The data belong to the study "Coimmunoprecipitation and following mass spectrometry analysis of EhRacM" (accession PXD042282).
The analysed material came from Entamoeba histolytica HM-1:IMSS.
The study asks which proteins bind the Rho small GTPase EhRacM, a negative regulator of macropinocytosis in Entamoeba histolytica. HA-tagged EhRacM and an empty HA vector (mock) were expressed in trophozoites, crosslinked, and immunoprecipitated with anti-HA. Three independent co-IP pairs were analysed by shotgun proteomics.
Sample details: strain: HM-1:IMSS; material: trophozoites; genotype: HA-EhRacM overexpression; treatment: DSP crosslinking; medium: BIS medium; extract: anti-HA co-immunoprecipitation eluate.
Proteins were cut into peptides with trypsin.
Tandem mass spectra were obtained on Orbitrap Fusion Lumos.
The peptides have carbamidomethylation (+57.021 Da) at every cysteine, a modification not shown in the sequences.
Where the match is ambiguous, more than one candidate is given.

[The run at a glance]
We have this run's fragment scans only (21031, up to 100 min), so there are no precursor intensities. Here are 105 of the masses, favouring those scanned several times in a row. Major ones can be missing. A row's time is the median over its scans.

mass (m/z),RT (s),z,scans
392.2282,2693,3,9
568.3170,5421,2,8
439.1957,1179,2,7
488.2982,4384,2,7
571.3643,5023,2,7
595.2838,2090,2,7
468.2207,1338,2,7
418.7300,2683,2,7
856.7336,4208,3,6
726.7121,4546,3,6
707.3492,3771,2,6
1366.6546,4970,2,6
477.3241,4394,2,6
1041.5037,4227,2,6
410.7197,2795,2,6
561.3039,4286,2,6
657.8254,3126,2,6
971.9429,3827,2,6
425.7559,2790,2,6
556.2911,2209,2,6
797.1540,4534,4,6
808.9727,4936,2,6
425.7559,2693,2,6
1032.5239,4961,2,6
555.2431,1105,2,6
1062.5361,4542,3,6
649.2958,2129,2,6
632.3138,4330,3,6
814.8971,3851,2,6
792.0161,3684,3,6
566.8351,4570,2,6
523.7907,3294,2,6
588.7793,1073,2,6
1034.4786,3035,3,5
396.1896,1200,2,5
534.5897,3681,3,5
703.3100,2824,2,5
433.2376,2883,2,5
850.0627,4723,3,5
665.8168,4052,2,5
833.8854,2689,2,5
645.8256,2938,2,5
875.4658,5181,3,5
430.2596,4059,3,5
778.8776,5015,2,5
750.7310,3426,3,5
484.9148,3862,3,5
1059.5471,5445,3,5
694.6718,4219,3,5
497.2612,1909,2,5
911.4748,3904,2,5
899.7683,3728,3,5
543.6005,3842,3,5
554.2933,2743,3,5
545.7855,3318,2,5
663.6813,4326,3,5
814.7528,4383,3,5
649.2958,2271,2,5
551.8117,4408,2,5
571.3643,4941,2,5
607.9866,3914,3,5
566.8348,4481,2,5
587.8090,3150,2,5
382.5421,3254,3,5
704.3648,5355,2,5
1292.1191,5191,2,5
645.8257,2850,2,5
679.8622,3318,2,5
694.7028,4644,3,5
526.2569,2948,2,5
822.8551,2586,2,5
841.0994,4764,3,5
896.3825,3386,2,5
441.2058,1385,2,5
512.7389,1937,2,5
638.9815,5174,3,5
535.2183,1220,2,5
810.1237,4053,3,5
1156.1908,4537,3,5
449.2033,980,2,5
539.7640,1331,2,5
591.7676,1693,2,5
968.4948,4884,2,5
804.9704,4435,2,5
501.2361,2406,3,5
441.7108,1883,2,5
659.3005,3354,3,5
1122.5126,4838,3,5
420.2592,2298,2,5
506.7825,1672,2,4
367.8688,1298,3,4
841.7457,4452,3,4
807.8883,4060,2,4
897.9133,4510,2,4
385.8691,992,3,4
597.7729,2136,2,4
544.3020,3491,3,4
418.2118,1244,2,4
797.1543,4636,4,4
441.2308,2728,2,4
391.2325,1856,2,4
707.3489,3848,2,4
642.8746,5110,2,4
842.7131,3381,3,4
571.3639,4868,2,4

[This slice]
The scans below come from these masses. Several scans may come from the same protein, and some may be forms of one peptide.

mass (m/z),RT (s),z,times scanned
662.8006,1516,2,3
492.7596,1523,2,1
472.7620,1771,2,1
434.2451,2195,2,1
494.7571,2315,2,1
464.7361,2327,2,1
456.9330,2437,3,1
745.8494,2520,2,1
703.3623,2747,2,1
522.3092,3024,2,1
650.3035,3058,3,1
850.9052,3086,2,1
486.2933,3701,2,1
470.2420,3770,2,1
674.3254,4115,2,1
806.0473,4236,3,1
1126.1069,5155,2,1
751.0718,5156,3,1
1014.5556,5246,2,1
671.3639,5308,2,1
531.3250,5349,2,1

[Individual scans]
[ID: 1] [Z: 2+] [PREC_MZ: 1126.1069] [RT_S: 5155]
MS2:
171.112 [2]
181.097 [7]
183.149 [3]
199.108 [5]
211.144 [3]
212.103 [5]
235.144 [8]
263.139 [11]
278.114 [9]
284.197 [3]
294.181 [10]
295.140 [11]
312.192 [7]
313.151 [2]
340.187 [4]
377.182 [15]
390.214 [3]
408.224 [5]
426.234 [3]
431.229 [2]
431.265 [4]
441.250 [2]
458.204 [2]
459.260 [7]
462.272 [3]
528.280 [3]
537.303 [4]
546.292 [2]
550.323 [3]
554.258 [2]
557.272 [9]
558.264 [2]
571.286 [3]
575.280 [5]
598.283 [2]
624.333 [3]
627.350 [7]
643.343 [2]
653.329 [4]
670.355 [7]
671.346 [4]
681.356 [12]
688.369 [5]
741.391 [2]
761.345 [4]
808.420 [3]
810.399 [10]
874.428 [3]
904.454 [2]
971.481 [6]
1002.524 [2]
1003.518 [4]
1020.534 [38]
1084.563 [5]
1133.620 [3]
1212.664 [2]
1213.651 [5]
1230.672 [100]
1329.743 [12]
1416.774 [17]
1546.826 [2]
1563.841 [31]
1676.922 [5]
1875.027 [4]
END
Fragment assignments: 537.303 -> y4 | 624.333 -> y5 +S | 681.356 -> y6 +G | 810.399 -> y7 +E | 1020.534 -> y9 +PI | 1133.620 -> y10 +L | 1230.672 -> y11 +P | 1329.743 -> y12 +V | 1416.774 -> y13 +S | 1563.841 -> y14 +F | 1676.922 -> y15 +I | 1875.027 -> y17 +PT | 263.139 -> b2 +VY | 377.182 -> b3 +N | 575.280 -> b5 +PT | 688.369 -> b6 +I | 1002.524 -> y9-H2O | 1212.664 -> y11-H2O | 1546.826 -> y14-NH3 | 557.272 -> b5-H2O | 670.355 -> b6-H2O | 671.346 -> b6-NH3 | 904.454 -> b8-H2O | 1003.518 -> b9-H2O | 1213.651 -> b11-H2O | 235.144 -> a2 | 171.112 -> PT-CO internal | 181.097 -> PT-H2O internal | 183.149 -> PL-CO internal | 199.108 -> PT internal | 211.144 -> PL internal | 212.103 -> NP internal | 278.114 -> YN internal | 294.181 -> PTI-H2O internal | 295.140 -> NPT-H2O internal | 312.192 -> PTI internal | 313.151 -> NPT internal | 340.187 -> PIE internal | 426.234 -> NPTI internal | 431.229 -> FSVP internal | 459.260 -> PTIF internal | 546.292 -> PTIFS internal | 550.323 -> PLPIE internal | 598.283 -> PIEGSN internal
Interpretation: VYNPTIFSVPLPIEGSNYIK
Posterior probability: 99%

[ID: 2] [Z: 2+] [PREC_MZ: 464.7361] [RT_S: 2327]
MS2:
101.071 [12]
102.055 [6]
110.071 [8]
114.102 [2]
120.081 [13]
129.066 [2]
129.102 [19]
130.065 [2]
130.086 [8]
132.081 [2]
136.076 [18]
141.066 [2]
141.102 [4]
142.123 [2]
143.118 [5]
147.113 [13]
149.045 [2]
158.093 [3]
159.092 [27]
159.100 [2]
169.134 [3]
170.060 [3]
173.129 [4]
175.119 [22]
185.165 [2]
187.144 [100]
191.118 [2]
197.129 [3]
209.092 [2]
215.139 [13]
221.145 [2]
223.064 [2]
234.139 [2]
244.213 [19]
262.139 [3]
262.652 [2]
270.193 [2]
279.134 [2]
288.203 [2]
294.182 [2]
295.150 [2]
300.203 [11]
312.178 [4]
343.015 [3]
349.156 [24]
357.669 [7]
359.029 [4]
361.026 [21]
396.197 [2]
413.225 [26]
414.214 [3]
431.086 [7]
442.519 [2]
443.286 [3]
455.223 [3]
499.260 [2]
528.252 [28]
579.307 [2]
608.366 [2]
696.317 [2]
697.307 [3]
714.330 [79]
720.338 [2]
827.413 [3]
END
Fragment assignments: 175.119 -> y1 +R | 312.178 -> y2 +H | 413.225 -> y3 +T | 528.252 -> y4 +D | 714.330 -> y5 +W | 357.669 -> y5^2 | 827.413 -> y6 +L | 414.214 -> y6^2 | 215.139 -> b2 +TL | 158.093 -> y1-NH3 | 295.150 -> y2-NH3 | 396.197 -> y3-NH3 | 696.317 -> y5-H2O | 697.307 -> y5-NH3 | 349.156 -> y5-NH3^2 | 197.129 -> b2-H2O | 187.144 -> a2 | 110.071 -> H immonium | 159.092 -> W immonium
Interpretation: TLWDTHR
Posterior probability: 99%

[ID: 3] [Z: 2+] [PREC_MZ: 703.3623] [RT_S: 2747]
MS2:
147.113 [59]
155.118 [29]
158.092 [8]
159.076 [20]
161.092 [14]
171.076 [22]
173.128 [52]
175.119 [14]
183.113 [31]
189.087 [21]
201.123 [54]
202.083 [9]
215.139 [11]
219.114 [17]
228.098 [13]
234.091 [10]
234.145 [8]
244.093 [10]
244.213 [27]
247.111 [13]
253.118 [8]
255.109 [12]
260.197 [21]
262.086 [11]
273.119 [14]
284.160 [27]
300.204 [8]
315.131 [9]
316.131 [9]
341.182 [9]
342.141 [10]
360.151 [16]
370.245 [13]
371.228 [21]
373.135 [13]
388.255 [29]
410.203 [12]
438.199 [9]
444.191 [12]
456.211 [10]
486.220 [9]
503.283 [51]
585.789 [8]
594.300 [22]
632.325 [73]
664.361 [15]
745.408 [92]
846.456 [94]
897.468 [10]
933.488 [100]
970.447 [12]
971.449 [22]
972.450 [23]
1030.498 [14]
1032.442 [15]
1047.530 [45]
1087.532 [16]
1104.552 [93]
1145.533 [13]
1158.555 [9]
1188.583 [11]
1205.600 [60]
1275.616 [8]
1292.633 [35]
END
Fragment assignments: 147.113 -> y1 +K | 260.197 -> y2 +I | 388.255 -> y3 +Q | 503.283 -> y4 +D | 632.325 -> y5 +E | 745.408 -> y6 +L | 846.456 -> y7 +T | 933.488 -> y8 +S | 1047.530 -> y9 +N | 1104.552 -> y10 +G | 1205.600 -> y11 +T | 1292.633 -> y12 +S | 201.123 -> b2 +LS | 370.245 -> y3-H2O | 371.228 -> y3-NH3 | 1030.498 -> y9-NH3 | 1087.532 -> y10-NH3 | 1188.583 -> y11-NH3 | 594.300 -> y11-H2O^2 | 1275.616 -> y12-NH3 | 183.113 -> b2-H2O | 284.160 -> b3-H2O | 341.182 -> b4-H2O | 456.211 -> b5-NH3 | 173.128 -> a2 | 159.076 -> TG internal | 161.092 -> ST-CO internal | 171.076 -> ST-H2O internal | 189.087 -> ST internal | 202.083 -> NS internal | 215.139 -> TL internal | 244.093 -> DQ internal | 255.109 -> TGN-H2O internal | 273.119 -> TGN internal | 360.151 -> STGN internal | 373.135 -> EDQ internal | 486.220 -> LEDQ internal
Interpretation: LSTGNSTLEDQIK
Posterior probability: 99%

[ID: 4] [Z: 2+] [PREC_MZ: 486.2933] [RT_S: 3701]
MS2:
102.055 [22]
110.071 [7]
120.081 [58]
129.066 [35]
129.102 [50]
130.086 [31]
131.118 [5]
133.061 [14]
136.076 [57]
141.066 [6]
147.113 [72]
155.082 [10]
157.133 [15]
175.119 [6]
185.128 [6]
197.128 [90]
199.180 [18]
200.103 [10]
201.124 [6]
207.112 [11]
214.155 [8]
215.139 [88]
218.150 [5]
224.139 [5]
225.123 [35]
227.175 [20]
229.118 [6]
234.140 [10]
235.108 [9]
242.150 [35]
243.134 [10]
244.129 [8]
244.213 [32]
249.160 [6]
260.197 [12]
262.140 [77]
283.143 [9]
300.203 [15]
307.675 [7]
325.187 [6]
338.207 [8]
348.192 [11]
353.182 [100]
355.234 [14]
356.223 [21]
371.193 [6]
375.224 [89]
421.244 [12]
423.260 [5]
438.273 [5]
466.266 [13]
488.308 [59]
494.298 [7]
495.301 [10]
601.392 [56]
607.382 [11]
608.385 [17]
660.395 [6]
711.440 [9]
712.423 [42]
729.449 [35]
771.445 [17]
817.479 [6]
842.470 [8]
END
Fragment assignments: 147.113 -> y1 +K | 262.140 -> y2 +D | 375.224 -> y3 +L | 488.308 -> y4 +I | 601.392 -> y5 +L | 729.449 -> y6 +Q | 243.134 -> b2 +EL | 371.193 -> b3 +Q | 129.102 -> y1-H2O | 130.086 -> y1-NH3 | 244.129 -> y2-H2O | 711.440 -> y6-H2O | 712.423 -> y6-NH3 | 356.223 -> y6-H2O^2 | 225.123 -> b2-H2O | 353.182 -> b3-H2O | 466.266 -> b4-H2O | 102.055 -> a1 | 215.139 -> a2 | 199.180 -> LI-CO internal | 201.124 -> LD-CO internal | 214.155 -> LQ-CO internal | 227.175 -> LI internal | 229.118 -> LD internal | 242.150 -> LQ internal | 355.234 -> LQL internal
Interpretation: ELQLILDK
Posterior probability: 98%
Another precursor seems to contribute: GAAYLAYLK, charge 2, m/z 485.27; its peaks: 129.066 -> b2 | 200.103 -> b3 | 260.197 -> y2 | 423.260 -> y3 | 494.298 -> y4 | 607.382 -> y5

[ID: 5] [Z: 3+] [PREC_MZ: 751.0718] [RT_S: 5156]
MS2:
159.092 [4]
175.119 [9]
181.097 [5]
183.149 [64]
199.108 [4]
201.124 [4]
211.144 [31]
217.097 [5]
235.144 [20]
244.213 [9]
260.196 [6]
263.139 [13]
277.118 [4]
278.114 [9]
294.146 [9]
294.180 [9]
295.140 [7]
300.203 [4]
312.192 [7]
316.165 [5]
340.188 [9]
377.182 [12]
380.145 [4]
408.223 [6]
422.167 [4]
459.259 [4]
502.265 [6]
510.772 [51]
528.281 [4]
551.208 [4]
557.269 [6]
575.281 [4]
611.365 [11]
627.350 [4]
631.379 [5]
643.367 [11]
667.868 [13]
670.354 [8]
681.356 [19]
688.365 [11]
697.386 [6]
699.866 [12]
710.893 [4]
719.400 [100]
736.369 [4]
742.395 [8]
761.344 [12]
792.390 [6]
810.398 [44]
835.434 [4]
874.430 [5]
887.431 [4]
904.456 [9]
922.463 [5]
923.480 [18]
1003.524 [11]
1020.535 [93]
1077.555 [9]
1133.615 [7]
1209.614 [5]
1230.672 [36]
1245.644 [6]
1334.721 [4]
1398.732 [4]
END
The same neutral mass as scan 1, in a different charge state and at about the same time. Shared peaks include that scan's b3, b5, b6, y6, y7, y9, y10 and y11.
Fragment assignments: 260.196 -> y2 +IK | 681.356 -> y6 | 810.398 -> y7 +E | 923.480 -> y8 +I | 1020.535 -> y9 +P | 510.772 -> y9^2 | 1133.615 -> y10 +L | 1230.672 -> y11 +P | 263.139 -> b2 +VY | 377.182 -> b3 +N | 575.281 -> b5 +PT | 688.365 -> b6 +I | 835.434 -> b7 +F | 922.463 -> b8 +S | 792.390 -> y7-H2O | 557.269 -> b5-H2O | 670.354 -> b6-H2O | 904.456 -> b8-H2O | 1003.524 -> b9-H2O | 235.144 -> a2 | 181.097 -> PT-H2O internal | 183.149 -> PL-CO internal | 199.108 -> PT internal | 211.144 -> PL internal | 278.114 -> YN internal | 294.180 -> PTI-H2O internal | 312.192 -> PTI internal | 340.188 -> PIE internal | 422.167 -> GSNY internal | 459.259 -> PTIF internal
Interpretation: VYNPTIFSVPLPIEGSNYIK
Posterior probability: 99%

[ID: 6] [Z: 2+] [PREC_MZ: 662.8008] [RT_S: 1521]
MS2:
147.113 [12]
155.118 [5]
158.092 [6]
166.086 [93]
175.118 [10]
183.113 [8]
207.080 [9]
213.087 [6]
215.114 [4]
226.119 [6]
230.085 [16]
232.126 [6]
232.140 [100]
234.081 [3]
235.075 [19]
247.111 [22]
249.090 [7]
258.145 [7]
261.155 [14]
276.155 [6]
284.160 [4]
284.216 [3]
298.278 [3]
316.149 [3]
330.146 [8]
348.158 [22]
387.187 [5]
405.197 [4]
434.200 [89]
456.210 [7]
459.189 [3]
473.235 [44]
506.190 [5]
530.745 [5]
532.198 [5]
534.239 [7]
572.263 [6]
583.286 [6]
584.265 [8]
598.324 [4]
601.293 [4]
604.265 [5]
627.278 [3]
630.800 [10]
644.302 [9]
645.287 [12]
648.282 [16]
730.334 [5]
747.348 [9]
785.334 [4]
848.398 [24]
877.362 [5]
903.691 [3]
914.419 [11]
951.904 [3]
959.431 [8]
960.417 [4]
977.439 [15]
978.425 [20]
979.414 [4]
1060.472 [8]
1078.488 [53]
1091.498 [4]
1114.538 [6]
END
Fragment assignments: 147.113 -> y1 +K | 276.155 -> y2 +E | 405.197 -> y3 +E | 534.239 -> y4 +E | 648.282 -> y5 +N | 747.348 -> y6 +V | 848.398 -> y7 +T | 977.439 -> y8 +E | 1078.488 -> y9 +T | 247.111 -> b2 +VM[Oxidation] | 348.158 -> b3 +T | 258.145 -> y2-H2O | 387.187 -> y3-H2O | 959.431 -> y8-H2O | 960.417 -> y8-NH3 | 1060.472 -> y9-H2O | 530.745 -> y9-H2O^2 | 604.265 -> y10-H2O^2 | 183.113 -> b2-CH4SO | 284.160 -> b3-CH4SO | 330.146 -> b3-H2O | 459.189 -> b4-H2O | 630.800 -> parent-CH4SO^2
Interpretation: VM[Oxidation]TETVNEEEK
Posterior probability: 99%
Another precursor seems to contribute: M[Oxidation]SITM[Oxidation]EQPDNK, charge 2, m/z 663.29; its peaks: 235.075 -> b2 | 261.155 -> y2 | 473.235 -> y4 | 601.293 -> y5 | 730.334 -> y6 | 1091.498 -> y9

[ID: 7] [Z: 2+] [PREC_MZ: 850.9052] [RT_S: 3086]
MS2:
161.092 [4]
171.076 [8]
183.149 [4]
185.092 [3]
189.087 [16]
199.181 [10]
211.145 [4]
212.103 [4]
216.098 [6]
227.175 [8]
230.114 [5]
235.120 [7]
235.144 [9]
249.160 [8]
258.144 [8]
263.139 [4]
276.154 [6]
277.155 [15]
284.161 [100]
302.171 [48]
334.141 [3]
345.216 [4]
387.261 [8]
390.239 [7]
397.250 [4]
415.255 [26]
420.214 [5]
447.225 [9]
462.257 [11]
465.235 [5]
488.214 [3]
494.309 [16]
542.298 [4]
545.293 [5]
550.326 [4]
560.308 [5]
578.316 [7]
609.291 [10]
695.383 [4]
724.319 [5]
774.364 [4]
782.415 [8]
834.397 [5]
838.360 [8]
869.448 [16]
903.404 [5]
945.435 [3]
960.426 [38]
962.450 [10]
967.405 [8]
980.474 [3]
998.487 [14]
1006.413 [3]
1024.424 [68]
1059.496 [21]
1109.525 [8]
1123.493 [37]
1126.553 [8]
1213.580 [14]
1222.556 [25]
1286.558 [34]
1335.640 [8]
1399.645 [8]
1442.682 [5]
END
Fragment assignments: 276.154 -> y2 +EK | 462.257 -> y4 +SV | 609.291 -> y5 +M[Oxidation] | 724.319 -> y6 +D | 838.360 -> y7 +N | 967.405 -> y8 +E | 1024.424 -> y9 +G | 1123.493 -> y10 +V | 1286.558 -> y11 +Y | 1399.645 -> y12 +I | 189.087 -> b2 +ST | 302.171 -> b3 +I | 415.255 -> b4 +I | 578.316 -> b5 +Y | 258.144 -> y2-H2O | 545.293 -> y5-CH4SO | 774.364 -> y7-CH4SO | 903.404 -> y8-CH4SO | 960.426 -> y9-CH4SO | 1006.413 -> y9-H2O | 1059.496 -> y10-CH4SO | 1222.556 -> y11-CH4SO | 1335.640 -> y12-CH4SO | 171.076 -> b2-H2O | 284.161 -> b3-H2O | 560.308 -> b5-H2O | 161.092 -> a2 | 387.261 -> a4 | 550.326 -> a5 | 199.181 -> II-CO internal | 227.175 -> II internal | 235.144 -> YV-CO internal | 249.160 -> IY-CO internal | 263.139 -> YV internal | 277.155 -> IY internal | 334.141 -> M[Oxidation]SV internal | 390.239 -> IIY internal
Interpretation: STIIYVGENDM[Oxidation]SVEK
Posterior probability: 99%

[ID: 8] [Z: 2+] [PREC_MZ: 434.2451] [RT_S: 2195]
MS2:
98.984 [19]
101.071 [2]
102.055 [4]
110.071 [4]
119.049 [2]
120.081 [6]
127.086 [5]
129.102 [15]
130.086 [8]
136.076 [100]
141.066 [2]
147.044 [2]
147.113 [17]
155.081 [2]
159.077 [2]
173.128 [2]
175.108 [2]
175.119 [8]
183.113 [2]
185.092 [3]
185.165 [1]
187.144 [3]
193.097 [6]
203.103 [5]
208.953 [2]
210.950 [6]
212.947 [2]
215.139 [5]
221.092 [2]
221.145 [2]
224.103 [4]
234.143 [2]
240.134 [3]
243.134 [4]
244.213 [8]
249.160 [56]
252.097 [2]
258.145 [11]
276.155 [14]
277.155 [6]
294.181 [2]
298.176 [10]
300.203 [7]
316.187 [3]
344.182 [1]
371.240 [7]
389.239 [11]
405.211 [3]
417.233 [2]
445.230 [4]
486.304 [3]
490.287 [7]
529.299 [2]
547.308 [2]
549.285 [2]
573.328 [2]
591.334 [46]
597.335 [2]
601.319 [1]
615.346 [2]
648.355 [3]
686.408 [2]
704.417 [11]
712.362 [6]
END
Fragment assignments: 147.113 -> y1 +K | 276.155 -> y2 +E | 389.239 -> y3 +I | 490.287 -> y4 +T | 591.334 -> y5 +T | 704.417 -> y6 +I | 277.155 -> b2 +YI | 129.102 -> y1-H2O | 130.086 -> y1-NH3 | 258.145 -> y2-H2O | 573.328 -> y5-H2O | 686.408 -> y6-H2O | 249.160 -> a2 | 175.108 -> TT-CO internal | 185.092 -> TT-H2O internal | 187.144 -> IT-CO internal | 203.103 -> TT internal | 215.139 -> IT internal | 243.134 -> IE internal | 298.176 -> ITT-H2O internal | 316.187 -> ITT internal | 344.182 -> TIE internal | 445.230 -> TTIE internal | 102.055 -> E immonium | 136.076 -> Y immonium
Interpretation: YITTIEK
Posterior probability: 99%

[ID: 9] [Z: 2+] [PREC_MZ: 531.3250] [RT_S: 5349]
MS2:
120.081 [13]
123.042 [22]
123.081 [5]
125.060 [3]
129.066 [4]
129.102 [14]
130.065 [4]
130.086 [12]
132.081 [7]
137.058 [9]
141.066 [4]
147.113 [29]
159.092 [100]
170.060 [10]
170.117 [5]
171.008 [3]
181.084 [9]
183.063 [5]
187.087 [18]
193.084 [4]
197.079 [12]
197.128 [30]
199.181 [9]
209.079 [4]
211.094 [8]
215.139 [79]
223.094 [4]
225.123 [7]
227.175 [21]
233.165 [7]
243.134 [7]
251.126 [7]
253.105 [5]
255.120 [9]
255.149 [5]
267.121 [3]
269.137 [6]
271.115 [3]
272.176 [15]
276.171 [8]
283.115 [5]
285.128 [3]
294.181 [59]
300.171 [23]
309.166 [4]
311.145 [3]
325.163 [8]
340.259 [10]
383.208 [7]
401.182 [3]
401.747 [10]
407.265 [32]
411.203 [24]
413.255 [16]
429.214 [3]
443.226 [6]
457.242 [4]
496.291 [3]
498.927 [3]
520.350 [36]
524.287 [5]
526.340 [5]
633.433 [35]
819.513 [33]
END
Fragment assignments: 147.113 -> y1 +K | 294.181 -> y2 +F | 407.265 -> y3 +L | 520.350 -> y4 +L | 633.433 -> y5 +L | 819.513 -> y6 +W | 243.134 -> b2 +EL | 429.214 -> b3 +W | 129.102 -> y1-H2O | 130.086 -> y1-NH3 | 276.171 -> y2-H2O | 401.747 -> y6-NH3^2 | 225.123 -> b2-H2O | 411.203 -> b3-H2O | 524.287 -> b4-H2O | 215.139 -> a2 | 199.181 -> LL-CO internal | 227.175 -> LL internal | 272.176 -> LW-CO internal | 300.171 -> LW internal | 340.259 -> LLL internal | 413.255 -> LWL internal | 526.340 -> LWLL internal | 120.081 -> F immonium | 159.092 -> W immonium
Interpretation: ELWLLLFK
Posterior probability: 99%

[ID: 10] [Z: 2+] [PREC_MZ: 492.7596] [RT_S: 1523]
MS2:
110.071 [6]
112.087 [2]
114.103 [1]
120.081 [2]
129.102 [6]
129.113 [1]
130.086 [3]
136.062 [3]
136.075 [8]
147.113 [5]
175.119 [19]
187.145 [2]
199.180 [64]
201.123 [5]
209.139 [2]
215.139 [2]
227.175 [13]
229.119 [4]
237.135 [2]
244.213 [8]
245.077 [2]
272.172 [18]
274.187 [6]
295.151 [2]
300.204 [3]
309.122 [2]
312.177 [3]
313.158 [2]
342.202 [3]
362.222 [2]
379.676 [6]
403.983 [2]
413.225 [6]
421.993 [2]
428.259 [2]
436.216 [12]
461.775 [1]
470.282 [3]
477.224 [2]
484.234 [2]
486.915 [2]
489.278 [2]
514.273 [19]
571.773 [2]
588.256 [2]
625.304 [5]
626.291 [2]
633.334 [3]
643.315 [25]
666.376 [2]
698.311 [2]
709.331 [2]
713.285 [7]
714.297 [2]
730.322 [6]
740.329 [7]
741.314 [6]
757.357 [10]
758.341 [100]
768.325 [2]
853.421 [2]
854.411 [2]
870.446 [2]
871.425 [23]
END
Fragment assignments: 175.119 -> y1 +R | 312.177 -> y2 +H | 413.225 -> y3 +T | 514.273 -> y4 +T | 643.315 -> y5 +E | 758.341 -> y6 +D | 379.676 -> y6^2 | 871.425 -> y7 +L | 436.216 -> y7^2 | 227.175 -> b2 +LL | 342.202 -> b3 +D | 295.151 -> y2-NH3 | 625.304 -> y5-H2O | 626.291 -> y5-NH3 | 313.158 -> y5-H2O^2 | 740.329 -> y6-H2O | 741.314 -> y6-NH3 | 853.421 -> y7-H2O | 199.180 -> a2 | 201.123 -> LD-CO internal | 229.119 -> LD internal | 245.077 -> DE internal | 110.071 -> H immonium | 112.087 -> R-NH3 immonium | 129.113 -> R immonium
Interpretation: LLDETTHR
Posterior probability: 99%

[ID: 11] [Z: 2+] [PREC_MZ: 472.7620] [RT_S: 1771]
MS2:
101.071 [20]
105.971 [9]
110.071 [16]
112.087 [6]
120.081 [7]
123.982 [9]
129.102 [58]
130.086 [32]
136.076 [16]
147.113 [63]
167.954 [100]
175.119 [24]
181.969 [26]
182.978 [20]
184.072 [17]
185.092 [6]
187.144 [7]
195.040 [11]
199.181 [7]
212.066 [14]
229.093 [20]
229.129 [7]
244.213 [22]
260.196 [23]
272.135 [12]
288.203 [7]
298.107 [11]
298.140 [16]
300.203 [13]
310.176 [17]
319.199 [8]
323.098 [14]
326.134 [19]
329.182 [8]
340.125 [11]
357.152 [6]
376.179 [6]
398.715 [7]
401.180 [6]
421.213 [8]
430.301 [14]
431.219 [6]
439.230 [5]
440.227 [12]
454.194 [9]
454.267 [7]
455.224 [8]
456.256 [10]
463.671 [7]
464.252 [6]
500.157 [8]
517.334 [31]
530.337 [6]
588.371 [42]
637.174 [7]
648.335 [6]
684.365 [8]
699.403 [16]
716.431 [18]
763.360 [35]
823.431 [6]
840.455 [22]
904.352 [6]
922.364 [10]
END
Fragment assignments: 147.113 -> y1 +K | 260.196 -> y2 +I | 430.301 -> y4 +GI | 517.334 -> y5 +S | 588.371 -> y6 +A | 716.431 -> y7 +Q | 229.093 -> b2 +NN | 357.152 -> b3 +Q | 129.102 -> y1-H2O | 130.086 -> y1-NH3 | 699.403 -> y7-NH3 | 212.066 -> b2-NH3 | 340.125 -> b3-NH3 | 464.252 -> parent-NH3^2 | 329.182 -> ASGI internal | 401.180 -> NQAS internal | 101.071 -> Q immonium
Interpretation: NNQASGIIK
Posterior probability: 99%

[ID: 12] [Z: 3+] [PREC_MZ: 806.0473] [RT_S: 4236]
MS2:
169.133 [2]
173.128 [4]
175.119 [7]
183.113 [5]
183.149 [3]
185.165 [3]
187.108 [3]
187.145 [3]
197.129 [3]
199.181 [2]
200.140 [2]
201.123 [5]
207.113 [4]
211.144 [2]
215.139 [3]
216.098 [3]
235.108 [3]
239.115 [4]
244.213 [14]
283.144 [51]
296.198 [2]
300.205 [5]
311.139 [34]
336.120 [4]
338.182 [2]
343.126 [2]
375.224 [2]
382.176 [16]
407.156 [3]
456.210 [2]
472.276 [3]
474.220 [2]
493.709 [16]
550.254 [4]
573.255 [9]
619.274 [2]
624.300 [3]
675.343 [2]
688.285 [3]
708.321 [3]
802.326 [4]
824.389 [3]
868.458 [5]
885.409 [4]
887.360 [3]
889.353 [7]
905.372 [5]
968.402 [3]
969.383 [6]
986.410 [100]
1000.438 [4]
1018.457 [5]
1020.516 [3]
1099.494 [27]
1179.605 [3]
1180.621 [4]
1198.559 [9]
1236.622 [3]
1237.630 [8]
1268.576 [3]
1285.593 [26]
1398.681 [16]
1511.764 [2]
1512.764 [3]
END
Fragment assignments: 175.119 -> y1 +R | 207.113 -> y3^2 +HT | 573.255 -> y4 +C | 688.285 -> y5 +D | 802.326 -> y6 +N | 889.353 -> y7 +S | 986.410 -> y8 +P | 493.709 -> y8^2 | 1099.494 -> y9 +L | 550.254 -> y9^2 | 1198.559 -> y10 +V | 1285.593 -> y11 +S | 1398.681 -> y12 +I | 1511.764 -> y13 +I | 311.139 -> b2 +YF | 382.176 -> b3 +A | 905.372 -> b8 | 1018.457 -> b9 +I | 968.402 -> y8-H2O | 969.383 -> y8-NH3 | 1268.576 -> y11-NH3 | 887.360 -> b8-H2O | 1000.438 -> b9-H2O | 283.144 -> a2 | 173.128 -> IS-CO internal | 183.113 -> IS-H2O internal | 183.149 -> LP-CO internal | 187.108 -> SV internal | 187.145 -> TI-CO internal | 197.129 -> TI-H2O internal | 201.123 -> IS internal | 211.144 -> LP internal | 215.139 -> TI internal | 235.108 -> AY internal | 239.115 -> HT internal | 336.120 -> YGD internal | 407.156 -> AYGD internal | 1512.764 -> y13 iso1
Interpretation: YFAYGDSTIISVLPSNDCHTR
Posterior probability: 99%

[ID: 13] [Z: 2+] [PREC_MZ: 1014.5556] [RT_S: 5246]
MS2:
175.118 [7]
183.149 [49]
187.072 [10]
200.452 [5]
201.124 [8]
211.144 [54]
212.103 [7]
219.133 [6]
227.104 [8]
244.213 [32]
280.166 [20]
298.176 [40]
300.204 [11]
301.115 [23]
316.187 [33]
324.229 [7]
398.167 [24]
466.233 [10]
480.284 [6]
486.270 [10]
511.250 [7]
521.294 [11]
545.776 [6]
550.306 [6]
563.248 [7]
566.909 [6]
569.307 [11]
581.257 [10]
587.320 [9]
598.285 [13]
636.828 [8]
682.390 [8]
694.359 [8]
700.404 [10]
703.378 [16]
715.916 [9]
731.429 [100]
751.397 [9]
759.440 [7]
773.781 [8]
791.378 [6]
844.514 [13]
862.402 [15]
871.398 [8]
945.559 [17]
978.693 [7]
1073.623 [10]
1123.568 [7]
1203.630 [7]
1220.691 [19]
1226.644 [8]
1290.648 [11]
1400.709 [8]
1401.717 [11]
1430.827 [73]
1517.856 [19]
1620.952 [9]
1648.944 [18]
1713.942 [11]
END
Fragment assignments: 521.294 -> y5 | 731.429 -> y7 +PI | 844.514 -> y8 +I | 945.559 -> y9 +T | 1073.623 -> y10 +Q | 1220.691 -> y11 +F | 1430.827 -> y13 +PI | 715.916 -> y13^2 | 1517.856 -> y14 +S | 759.440 -> y14^2 | 187.072 -> b2 +DA | 301.115 -> b3 +N | 398.167 -> b4 +P | 511.250 -> b5 +L | 598.285 -> b6 +S | 581.257 -> b6-NH3 | 183.149 -> PL-CO internal | 201.124 -> LS internal | 211.144 -> PL internal | 212.103 -> NP internal | 280.166 -> PLS-H2O internal | 298.176 -> PLS internal | 324.229 -> IPI internal | 486.270 -> PIFQ internal | 587.320 -> PIFQT internal | 700.404 -> PIFQTI internal
Interpretation: DANPLSPIFQTIPISSISK
Posterior probability: 99%

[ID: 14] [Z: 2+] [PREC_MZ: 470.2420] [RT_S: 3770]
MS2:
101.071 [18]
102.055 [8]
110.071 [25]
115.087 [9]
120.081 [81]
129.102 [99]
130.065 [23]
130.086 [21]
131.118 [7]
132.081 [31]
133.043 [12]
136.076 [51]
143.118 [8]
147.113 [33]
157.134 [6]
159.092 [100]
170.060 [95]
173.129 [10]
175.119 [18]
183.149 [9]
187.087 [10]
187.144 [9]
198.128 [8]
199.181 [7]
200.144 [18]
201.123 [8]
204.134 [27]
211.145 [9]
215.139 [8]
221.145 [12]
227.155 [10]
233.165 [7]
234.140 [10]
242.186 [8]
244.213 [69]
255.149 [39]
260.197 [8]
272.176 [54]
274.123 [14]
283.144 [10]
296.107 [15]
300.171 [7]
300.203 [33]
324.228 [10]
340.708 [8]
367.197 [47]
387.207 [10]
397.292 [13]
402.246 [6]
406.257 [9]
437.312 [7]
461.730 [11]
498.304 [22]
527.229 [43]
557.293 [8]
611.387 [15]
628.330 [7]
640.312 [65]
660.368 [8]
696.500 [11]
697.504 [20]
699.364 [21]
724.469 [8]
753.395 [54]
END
Fragment assignments: 147.113 -> y1 +K | 204.134 -> y2 +G | 367.197 -> y3 +Y | 527.229 -> y4 +C | 640.312 -> y5 +L | 753.395 -> y6 +L | 300.171 -> b2 +WL | 129.102 -> y1-H2O | 130.086 -> y1-NH3 | 272.176 -> a2 | 461.730 -> parent-NH3^2 | 387.207 -> LLC internal | 133.043 -> C(cam) immonium | 136.076 -> Y immonium | 159.092 -> W immonium
Interpretation: WLLCYGK
Posterior probability: 99%

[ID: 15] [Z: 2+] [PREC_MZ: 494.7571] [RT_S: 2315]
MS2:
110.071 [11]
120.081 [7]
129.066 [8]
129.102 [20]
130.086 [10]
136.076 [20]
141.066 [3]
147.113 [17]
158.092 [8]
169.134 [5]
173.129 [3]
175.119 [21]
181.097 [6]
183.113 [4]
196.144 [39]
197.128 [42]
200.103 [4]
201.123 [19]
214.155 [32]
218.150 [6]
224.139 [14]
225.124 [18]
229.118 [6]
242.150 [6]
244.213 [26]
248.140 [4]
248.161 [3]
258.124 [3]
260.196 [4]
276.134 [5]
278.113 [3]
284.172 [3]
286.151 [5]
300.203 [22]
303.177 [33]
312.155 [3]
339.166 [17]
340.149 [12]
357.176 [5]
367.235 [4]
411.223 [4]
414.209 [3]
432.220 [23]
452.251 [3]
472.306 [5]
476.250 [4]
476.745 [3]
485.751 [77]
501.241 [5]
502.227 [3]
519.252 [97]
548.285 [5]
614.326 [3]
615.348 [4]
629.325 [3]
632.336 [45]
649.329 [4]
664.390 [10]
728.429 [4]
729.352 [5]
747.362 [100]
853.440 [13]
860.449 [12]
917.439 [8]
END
Fragment assignments: 175.119 -> y1 +R | 303.177 -> y3 +GA | 432.220 -> y4 +E | 519.252 -> y5 +S | 632.336 -> y6 +L | 747.362 -> y7 +D | 860.449 -> y8 +L | 242.150 -> b2 +QL | 357.176 -> b3 +D | 158.092 -> y1-NH3 | 286.151 -> y3-NH3 | 414.209 -> y4-H2O | 501.241 -> y5-H2O | 502.227 -> y5-NH3 | 614.326 -> y6-H2O | 729.352 -> y7-H2O | 224.139 -> b2-H2O | 225.124 -> b2-NH3 | 339.166 -> b3-H2O | 340.149 -> b3-NH3 | 452.251 -> b4-H2O | 214.155 -> a2 | 485.751 -> parent-H2O^2 | 129.066 -> GA internal | 173.129 -> LS-CO internal | 183.113 -> LS-H2O internal | 201.123 -> LS internal | 229.118 -> LD internal
Interpretation: QLDLSEGAR
Posterior probability: 99%

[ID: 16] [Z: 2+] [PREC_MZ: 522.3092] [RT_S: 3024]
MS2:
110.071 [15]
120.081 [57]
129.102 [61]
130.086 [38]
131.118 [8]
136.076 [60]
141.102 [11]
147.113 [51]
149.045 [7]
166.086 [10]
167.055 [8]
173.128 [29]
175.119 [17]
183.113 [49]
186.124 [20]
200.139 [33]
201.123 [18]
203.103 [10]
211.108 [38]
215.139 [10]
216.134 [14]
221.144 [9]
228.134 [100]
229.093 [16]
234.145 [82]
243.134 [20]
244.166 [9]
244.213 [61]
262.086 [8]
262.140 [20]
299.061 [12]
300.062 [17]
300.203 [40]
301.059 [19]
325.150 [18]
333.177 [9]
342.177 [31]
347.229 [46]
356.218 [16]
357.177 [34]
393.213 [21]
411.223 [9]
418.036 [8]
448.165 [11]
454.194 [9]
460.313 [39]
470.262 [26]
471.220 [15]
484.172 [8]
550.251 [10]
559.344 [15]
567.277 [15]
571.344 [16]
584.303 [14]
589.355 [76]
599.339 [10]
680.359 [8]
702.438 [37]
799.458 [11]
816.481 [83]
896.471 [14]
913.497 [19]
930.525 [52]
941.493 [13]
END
Fragment assignments: 147.113 -> y1 +K | 234.145 -> y2 +S | 347.229 -> y3 +I | 460.313 -> y4 +I | 589.355 -> y5 +E | 702.438 -> y6 +I | 816.481 -> y7 +N | 930.525 -> y8 +N | 228.134 -> b2 +LN | 342.177 -> b3 +N | 584.303 -> b5 +IE | 129.102 -> y1-H2O | 130.086 -> y1-NH3 | 216.134 -> y2-H2O | 571.344 -> y5-H2O | 799.458 -> y7-NH3 | 913.497 -> y8-NH3 | 211.108 -> b2-NH3 | 325.150 -> b3-NH3 | 567.277 -> b5-NH3 | 680.359 -> b6-NH3 | 200.139 -> a2 | 173.128 -> IS-CO internal | 183.113 -> IS-H2O internal | 201.123 -> IS internal | 215.139 -> IE-CO internal | 229.093 -> NN internal | 243.134 -> IE internal | 356.218 -> IEI internal | 357.177 -> NIE internal | 470.262 -> NIEI internal | 471.220 -> NNIE internal
Interpretation: LNNIEIISK
Posterior probability: 99%

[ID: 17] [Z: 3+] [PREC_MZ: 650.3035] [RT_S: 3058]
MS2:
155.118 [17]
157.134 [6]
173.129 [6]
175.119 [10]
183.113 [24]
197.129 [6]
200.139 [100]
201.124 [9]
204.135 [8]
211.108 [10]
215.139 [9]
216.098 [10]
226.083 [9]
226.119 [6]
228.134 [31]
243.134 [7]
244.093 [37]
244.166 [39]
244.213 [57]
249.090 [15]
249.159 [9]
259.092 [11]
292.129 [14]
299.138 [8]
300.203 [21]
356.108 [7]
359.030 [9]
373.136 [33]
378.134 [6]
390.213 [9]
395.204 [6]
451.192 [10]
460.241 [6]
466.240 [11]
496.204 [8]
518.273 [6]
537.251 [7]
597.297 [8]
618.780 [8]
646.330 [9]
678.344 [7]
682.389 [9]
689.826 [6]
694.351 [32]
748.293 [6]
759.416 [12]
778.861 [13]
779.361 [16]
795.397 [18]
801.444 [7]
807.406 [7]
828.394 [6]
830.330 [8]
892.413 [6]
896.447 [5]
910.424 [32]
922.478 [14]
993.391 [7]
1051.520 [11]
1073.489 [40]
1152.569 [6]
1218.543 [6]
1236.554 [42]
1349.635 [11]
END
Fragment assignments: 244.166 -> y2 +PK | 460.241 -> y4 +SE | 597.297 -> y5 +H | 694.351 -> y6 +P | 795.397 -> y7 +T | 910.424 -> y8 +D | 1073.489 -> y9 +Y | 537.251 -> y9^2 | 1236.554 -> y10 +Y | 618.780 -> y10^2 | 1349.635 -> y11 +I | 228.134 -> b2 +NL | 892.413 -> y8-H2O | 1218.543 -> y10-H2O | 211.108 -> b2-NH3 | 200.139 -> a2 | 215.139 -> EI-CO internal | 216.098 -> NE-CO internal | 226.083 -> NE-H2O internal | 243.134 -> EI internal | 244.093 -> NE internal | 259.092 -> EE internal | 373.136 -> NEE internal | 451.192 -> DTPH internal
Interpretation: NLNEEIYYDTPHSEPK
Posterior probability: 99%

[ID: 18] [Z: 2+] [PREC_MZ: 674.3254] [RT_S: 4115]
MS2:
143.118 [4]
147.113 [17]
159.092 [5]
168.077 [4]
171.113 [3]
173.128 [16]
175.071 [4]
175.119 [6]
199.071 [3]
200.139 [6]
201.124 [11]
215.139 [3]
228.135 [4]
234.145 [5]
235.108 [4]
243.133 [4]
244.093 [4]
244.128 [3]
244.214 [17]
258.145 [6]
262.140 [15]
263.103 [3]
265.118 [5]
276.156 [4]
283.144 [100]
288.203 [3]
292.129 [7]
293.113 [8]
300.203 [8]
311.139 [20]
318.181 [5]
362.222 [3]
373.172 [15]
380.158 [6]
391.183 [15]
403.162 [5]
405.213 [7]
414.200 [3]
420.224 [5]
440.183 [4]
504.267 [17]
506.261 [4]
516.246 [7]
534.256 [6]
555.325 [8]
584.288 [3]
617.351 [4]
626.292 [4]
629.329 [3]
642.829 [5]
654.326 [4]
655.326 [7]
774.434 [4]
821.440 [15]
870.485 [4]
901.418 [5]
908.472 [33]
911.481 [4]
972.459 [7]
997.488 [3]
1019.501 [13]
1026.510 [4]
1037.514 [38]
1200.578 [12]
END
Fragment assignments: 147.113 -> y1 +K | 262.140 -> y2 +D | 391.183 -> y3 +E | 504.267 -> y4 +I | 617.351 -> y5 +L | 821.440 -> y7 +FG | 908.472 -> y8 +S | 1037.514 -> y9 +E | 1200.578 -> y10 +Y | 311.139 -> b2 +FY | 440.183 -> b3 +E | 244.128 -> y2-H2O | 373.172 -> y3-H2O | 1019.501 -> y9-H2O | 283.144 -> a2 | 143.118 -> GL-CO internal | 171.113 -> GL internal | 215.139 -> IE-CO internal | 235.108 -> SF internal | 243.133 -> IE internal | 265.118 -> YE-CO internal | 292.129 -> SFG internal | 293.113 -> YE internal | 318.181 -> FGL internal | 405.213 -> SFGL internal
Interpretation: FYESFGLIEDK
Posterior probability: 99%

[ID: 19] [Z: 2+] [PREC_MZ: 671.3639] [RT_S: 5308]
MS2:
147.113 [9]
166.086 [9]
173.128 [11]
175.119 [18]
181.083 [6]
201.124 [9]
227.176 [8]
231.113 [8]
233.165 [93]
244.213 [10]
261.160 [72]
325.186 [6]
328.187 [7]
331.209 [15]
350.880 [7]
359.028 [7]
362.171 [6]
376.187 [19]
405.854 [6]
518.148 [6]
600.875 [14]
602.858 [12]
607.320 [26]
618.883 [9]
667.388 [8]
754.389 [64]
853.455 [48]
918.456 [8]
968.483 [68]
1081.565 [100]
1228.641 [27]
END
Fragment assignments: 175.119 -> y1 +R | 331.209 -> y3 +GV | 607.320 -> y5 +FE | 754.389 -> y6 +F | 853.455 -> y7 +V | 968.483 -> y8 +D | 1081.565 -> y9 +L | 1228.641 -> y10 +F | 261.160 -> b2 +IF | 233.165 -> a2 | 328.187 -> LDV internal | 362.171 -> DVF internal | 376.187 -> FLD internal
Interpretation: IFLDVFFEGVR
Posterior probability: 99%

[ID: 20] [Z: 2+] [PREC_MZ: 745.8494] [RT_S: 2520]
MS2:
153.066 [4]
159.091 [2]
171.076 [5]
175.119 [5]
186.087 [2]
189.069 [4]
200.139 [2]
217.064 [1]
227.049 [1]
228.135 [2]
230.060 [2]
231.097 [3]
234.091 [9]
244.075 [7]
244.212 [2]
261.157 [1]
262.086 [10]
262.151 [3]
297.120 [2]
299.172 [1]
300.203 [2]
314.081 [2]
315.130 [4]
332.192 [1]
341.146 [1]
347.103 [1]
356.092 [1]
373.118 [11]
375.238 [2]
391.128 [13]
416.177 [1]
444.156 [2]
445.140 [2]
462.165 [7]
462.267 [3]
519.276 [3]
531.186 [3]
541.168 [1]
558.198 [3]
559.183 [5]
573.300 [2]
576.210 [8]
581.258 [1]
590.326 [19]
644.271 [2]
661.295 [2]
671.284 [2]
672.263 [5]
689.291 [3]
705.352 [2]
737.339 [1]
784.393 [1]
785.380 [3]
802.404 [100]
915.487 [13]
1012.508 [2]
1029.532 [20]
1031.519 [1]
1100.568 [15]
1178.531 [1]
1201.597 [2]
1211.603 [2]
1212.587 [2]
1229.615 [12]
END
Fragment assignments: 175.119 -> y1 +R | 262.151 -> y2 +S | 375.238 -> y3 +L | 462.267 -> y4 +S | 590.326 -> y5 +Q | 705.352 -> y6 +D | 802.404 -> y7 +P | 915.487 -> y8 +I | 1029.532 -> y9 +N | 1100.568 -> y10 +A | 1229.615 -> y11 +E | 262.086 -> b2 +CT | 391.128 -> b3 +E | 462.165 -> b4 +A | 576.210 -> b5 +N | 689.291 -> b6 +I | 573.300 -> y5-NH3 | 784.393 -> y7-H2O | 785.380 -> y7-NH3 | 1012.508 -> y9-NH3 | 1211.603 -> y11-H2O | 1212.587 -> y11-NH3 | 244.075 -> b2-H2O | 373.118 -> b3-H2O | 444.156 -> b4-H2O | 558.198 -> b5-H2O | 559.183 -> b5-NH3 | 671.284 -> b6-H2O | 672.263 -> b6-NH3 | 234.091 -> a2 | 661.295 -> a6 | 737.339 -> parent-NH3^2 | 186.087 -> AN internal | 200.139 -> NI-CO internal | 228.135 -> NI internal | 231.097 -> TE internal | 297.120 -> EAN-H2O internal | 299.172 -> ANI internal | 315.130 -> EAN internal | 341.146 -> PDQ internal | 416.177 -> TEAN internal
Interpretation: CTEANIPDQSLSR
Posterior probability: 99%

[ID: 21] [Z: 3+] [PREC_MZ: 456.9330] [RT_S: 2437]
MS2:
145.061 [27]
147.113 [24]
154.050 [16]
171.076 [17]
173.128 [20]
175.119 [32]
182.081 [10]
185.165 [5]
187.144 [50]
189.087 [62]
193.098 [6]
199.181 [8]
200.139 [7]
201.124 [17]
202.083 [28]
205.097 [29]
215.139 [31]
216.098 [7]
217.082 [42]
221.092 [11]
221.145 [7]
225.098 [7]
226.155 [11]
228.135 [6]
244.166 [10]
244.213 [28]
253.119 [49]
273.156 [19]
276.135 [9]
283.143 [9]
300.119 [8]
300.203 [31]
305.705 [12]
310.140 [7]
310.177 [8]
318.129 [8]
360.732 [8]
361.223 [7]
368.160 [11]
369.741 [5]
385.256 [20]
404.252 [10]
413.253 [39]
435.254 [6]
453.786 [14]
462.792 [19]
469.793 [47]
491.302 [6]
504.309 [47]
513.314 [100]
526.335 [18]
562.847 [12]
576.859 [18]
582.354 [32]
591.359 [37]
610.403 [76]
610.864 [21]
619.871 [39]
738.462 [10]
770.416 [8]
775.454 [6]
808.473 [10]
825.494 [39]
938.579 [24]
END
Fragment assignments: 175.119 -> y1 +R | 385.256 -> y3 +PI | 610.403 -> y5 +PK | 305.705 -> y5^2 | 738.462 -> y6 +Q | 825.494 -> y7 +S | 413.253 -> y7^2 | 938.579 -> y8 +I | 469.793 -> y8^2 | 526.335 -> y9^2 +I | 576.859 -> y10^2 +T | 217.082 -> b2 +SE | 318.129 -> b3 +T | 361.223 -> y6-NH3^2 | 808.473 -> y7-NH3 | 300.119 -> b3-H2O | 189.087 -> a2
Interpretation: SETIISQPKPIR
Posterior probability: 99%

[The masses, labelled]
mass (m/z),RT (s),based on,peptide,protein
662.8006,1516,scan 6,VM[Oxidation]TETVNEEEK,Rap-GAP domain-containing protein (B1N3Q0)
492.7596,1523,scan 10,LLDETTHR,Rap-GAP domain-containing protein (B1N3Q0)
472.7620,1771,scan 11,NNQASGIIK,Rap-GAP domain-containing protein (B1N3Q0)
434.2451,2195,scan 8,YITTIEK,Rap-GAP domain-containing protein (B1N3Q0)
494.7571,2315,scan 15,QLDLSEGAR,Rap-GAP domain-containing protein (B1N3Q0)
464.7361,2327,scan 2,TLWDTHR,Rap-GAP domain-containing protein (B1N3Q0)
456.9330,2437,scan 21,SETIISQPKPIR,Rap-GAP domain-containing protein (B1N3Q0)
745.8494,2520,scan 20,CTEANIPDQSLSR,Rap-GAP domain-containing protein (B1N3Q0)
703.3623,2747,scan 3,LSTGNSTLEDQIK,Rap-GAP domain-containing protein (B1N3Q0)
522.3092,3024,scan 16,LNNIEIISK,Rap-GAP domain-containing protein (B1N3Q0)
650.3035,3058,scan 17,NLNEEIYYDTPHSEPK,Rap-GAP domain-containing protein (B1N3Q0)
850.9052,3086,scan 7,STIIYVGENDM[Oxidation]SVEK,Rap-GAP domain-containing protein (B1N3Q0)
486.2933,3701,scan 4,ELQLILDK,Rap-GAP domain-containing protein (B1N3Q0)
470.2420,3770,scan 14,WLLCYGK,Rap-GAP domain-containing protein (B1N3Q0)
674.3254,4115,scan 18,FYESFGLIEDK,Rap-GAP domain-containing protein (B1N3Q0)
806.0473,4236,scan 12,YFAYGDSTIISVLPSNDCHTR,Rap-GAP domain-containing protein (B1N3Q0)
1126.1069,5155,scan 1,VYNPTIFSVPLPIEGSNYIK,Rap-GAP domain-containing protein (B1N3Q0)
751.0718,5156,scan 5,VYNPTIFSVPLPIEGSNYIK,Rap-GAP domain-containing protein (B1N3Q0)
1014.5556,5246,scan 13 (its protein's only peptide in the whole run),DANPLSPIFQTIPISSISK,PH domain containing protein (C4LUD3) (rests on one peptide)
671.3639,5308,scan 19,IFLDVFFEGVR,Rap-GAP domain-containing protein (B1N3Q0)
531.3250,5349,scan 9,ELWLLLFK,Rap-GAP domain-containing protein (B1N3Q0)

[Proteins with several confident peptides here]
- Scans 1, 2, 3, 4, 5, 6, 7, 8, 9, 10, 11, 12, 14, 15, 16, 17, 18, 19, 20 and 21: 19 peptides of Rap-GAP domain-containing protein (EHI_138990, B1N3Q0). These scans cover residues 373-383, 471-506, 512-518, 521-528, 536-544, 569-580, 727-739, 818-828, 888-894, 901-908, 962-995, 1038-1046, 1088-1105, 1120-1128, 1176-1190 and 1377-1384 of its 1386 residues.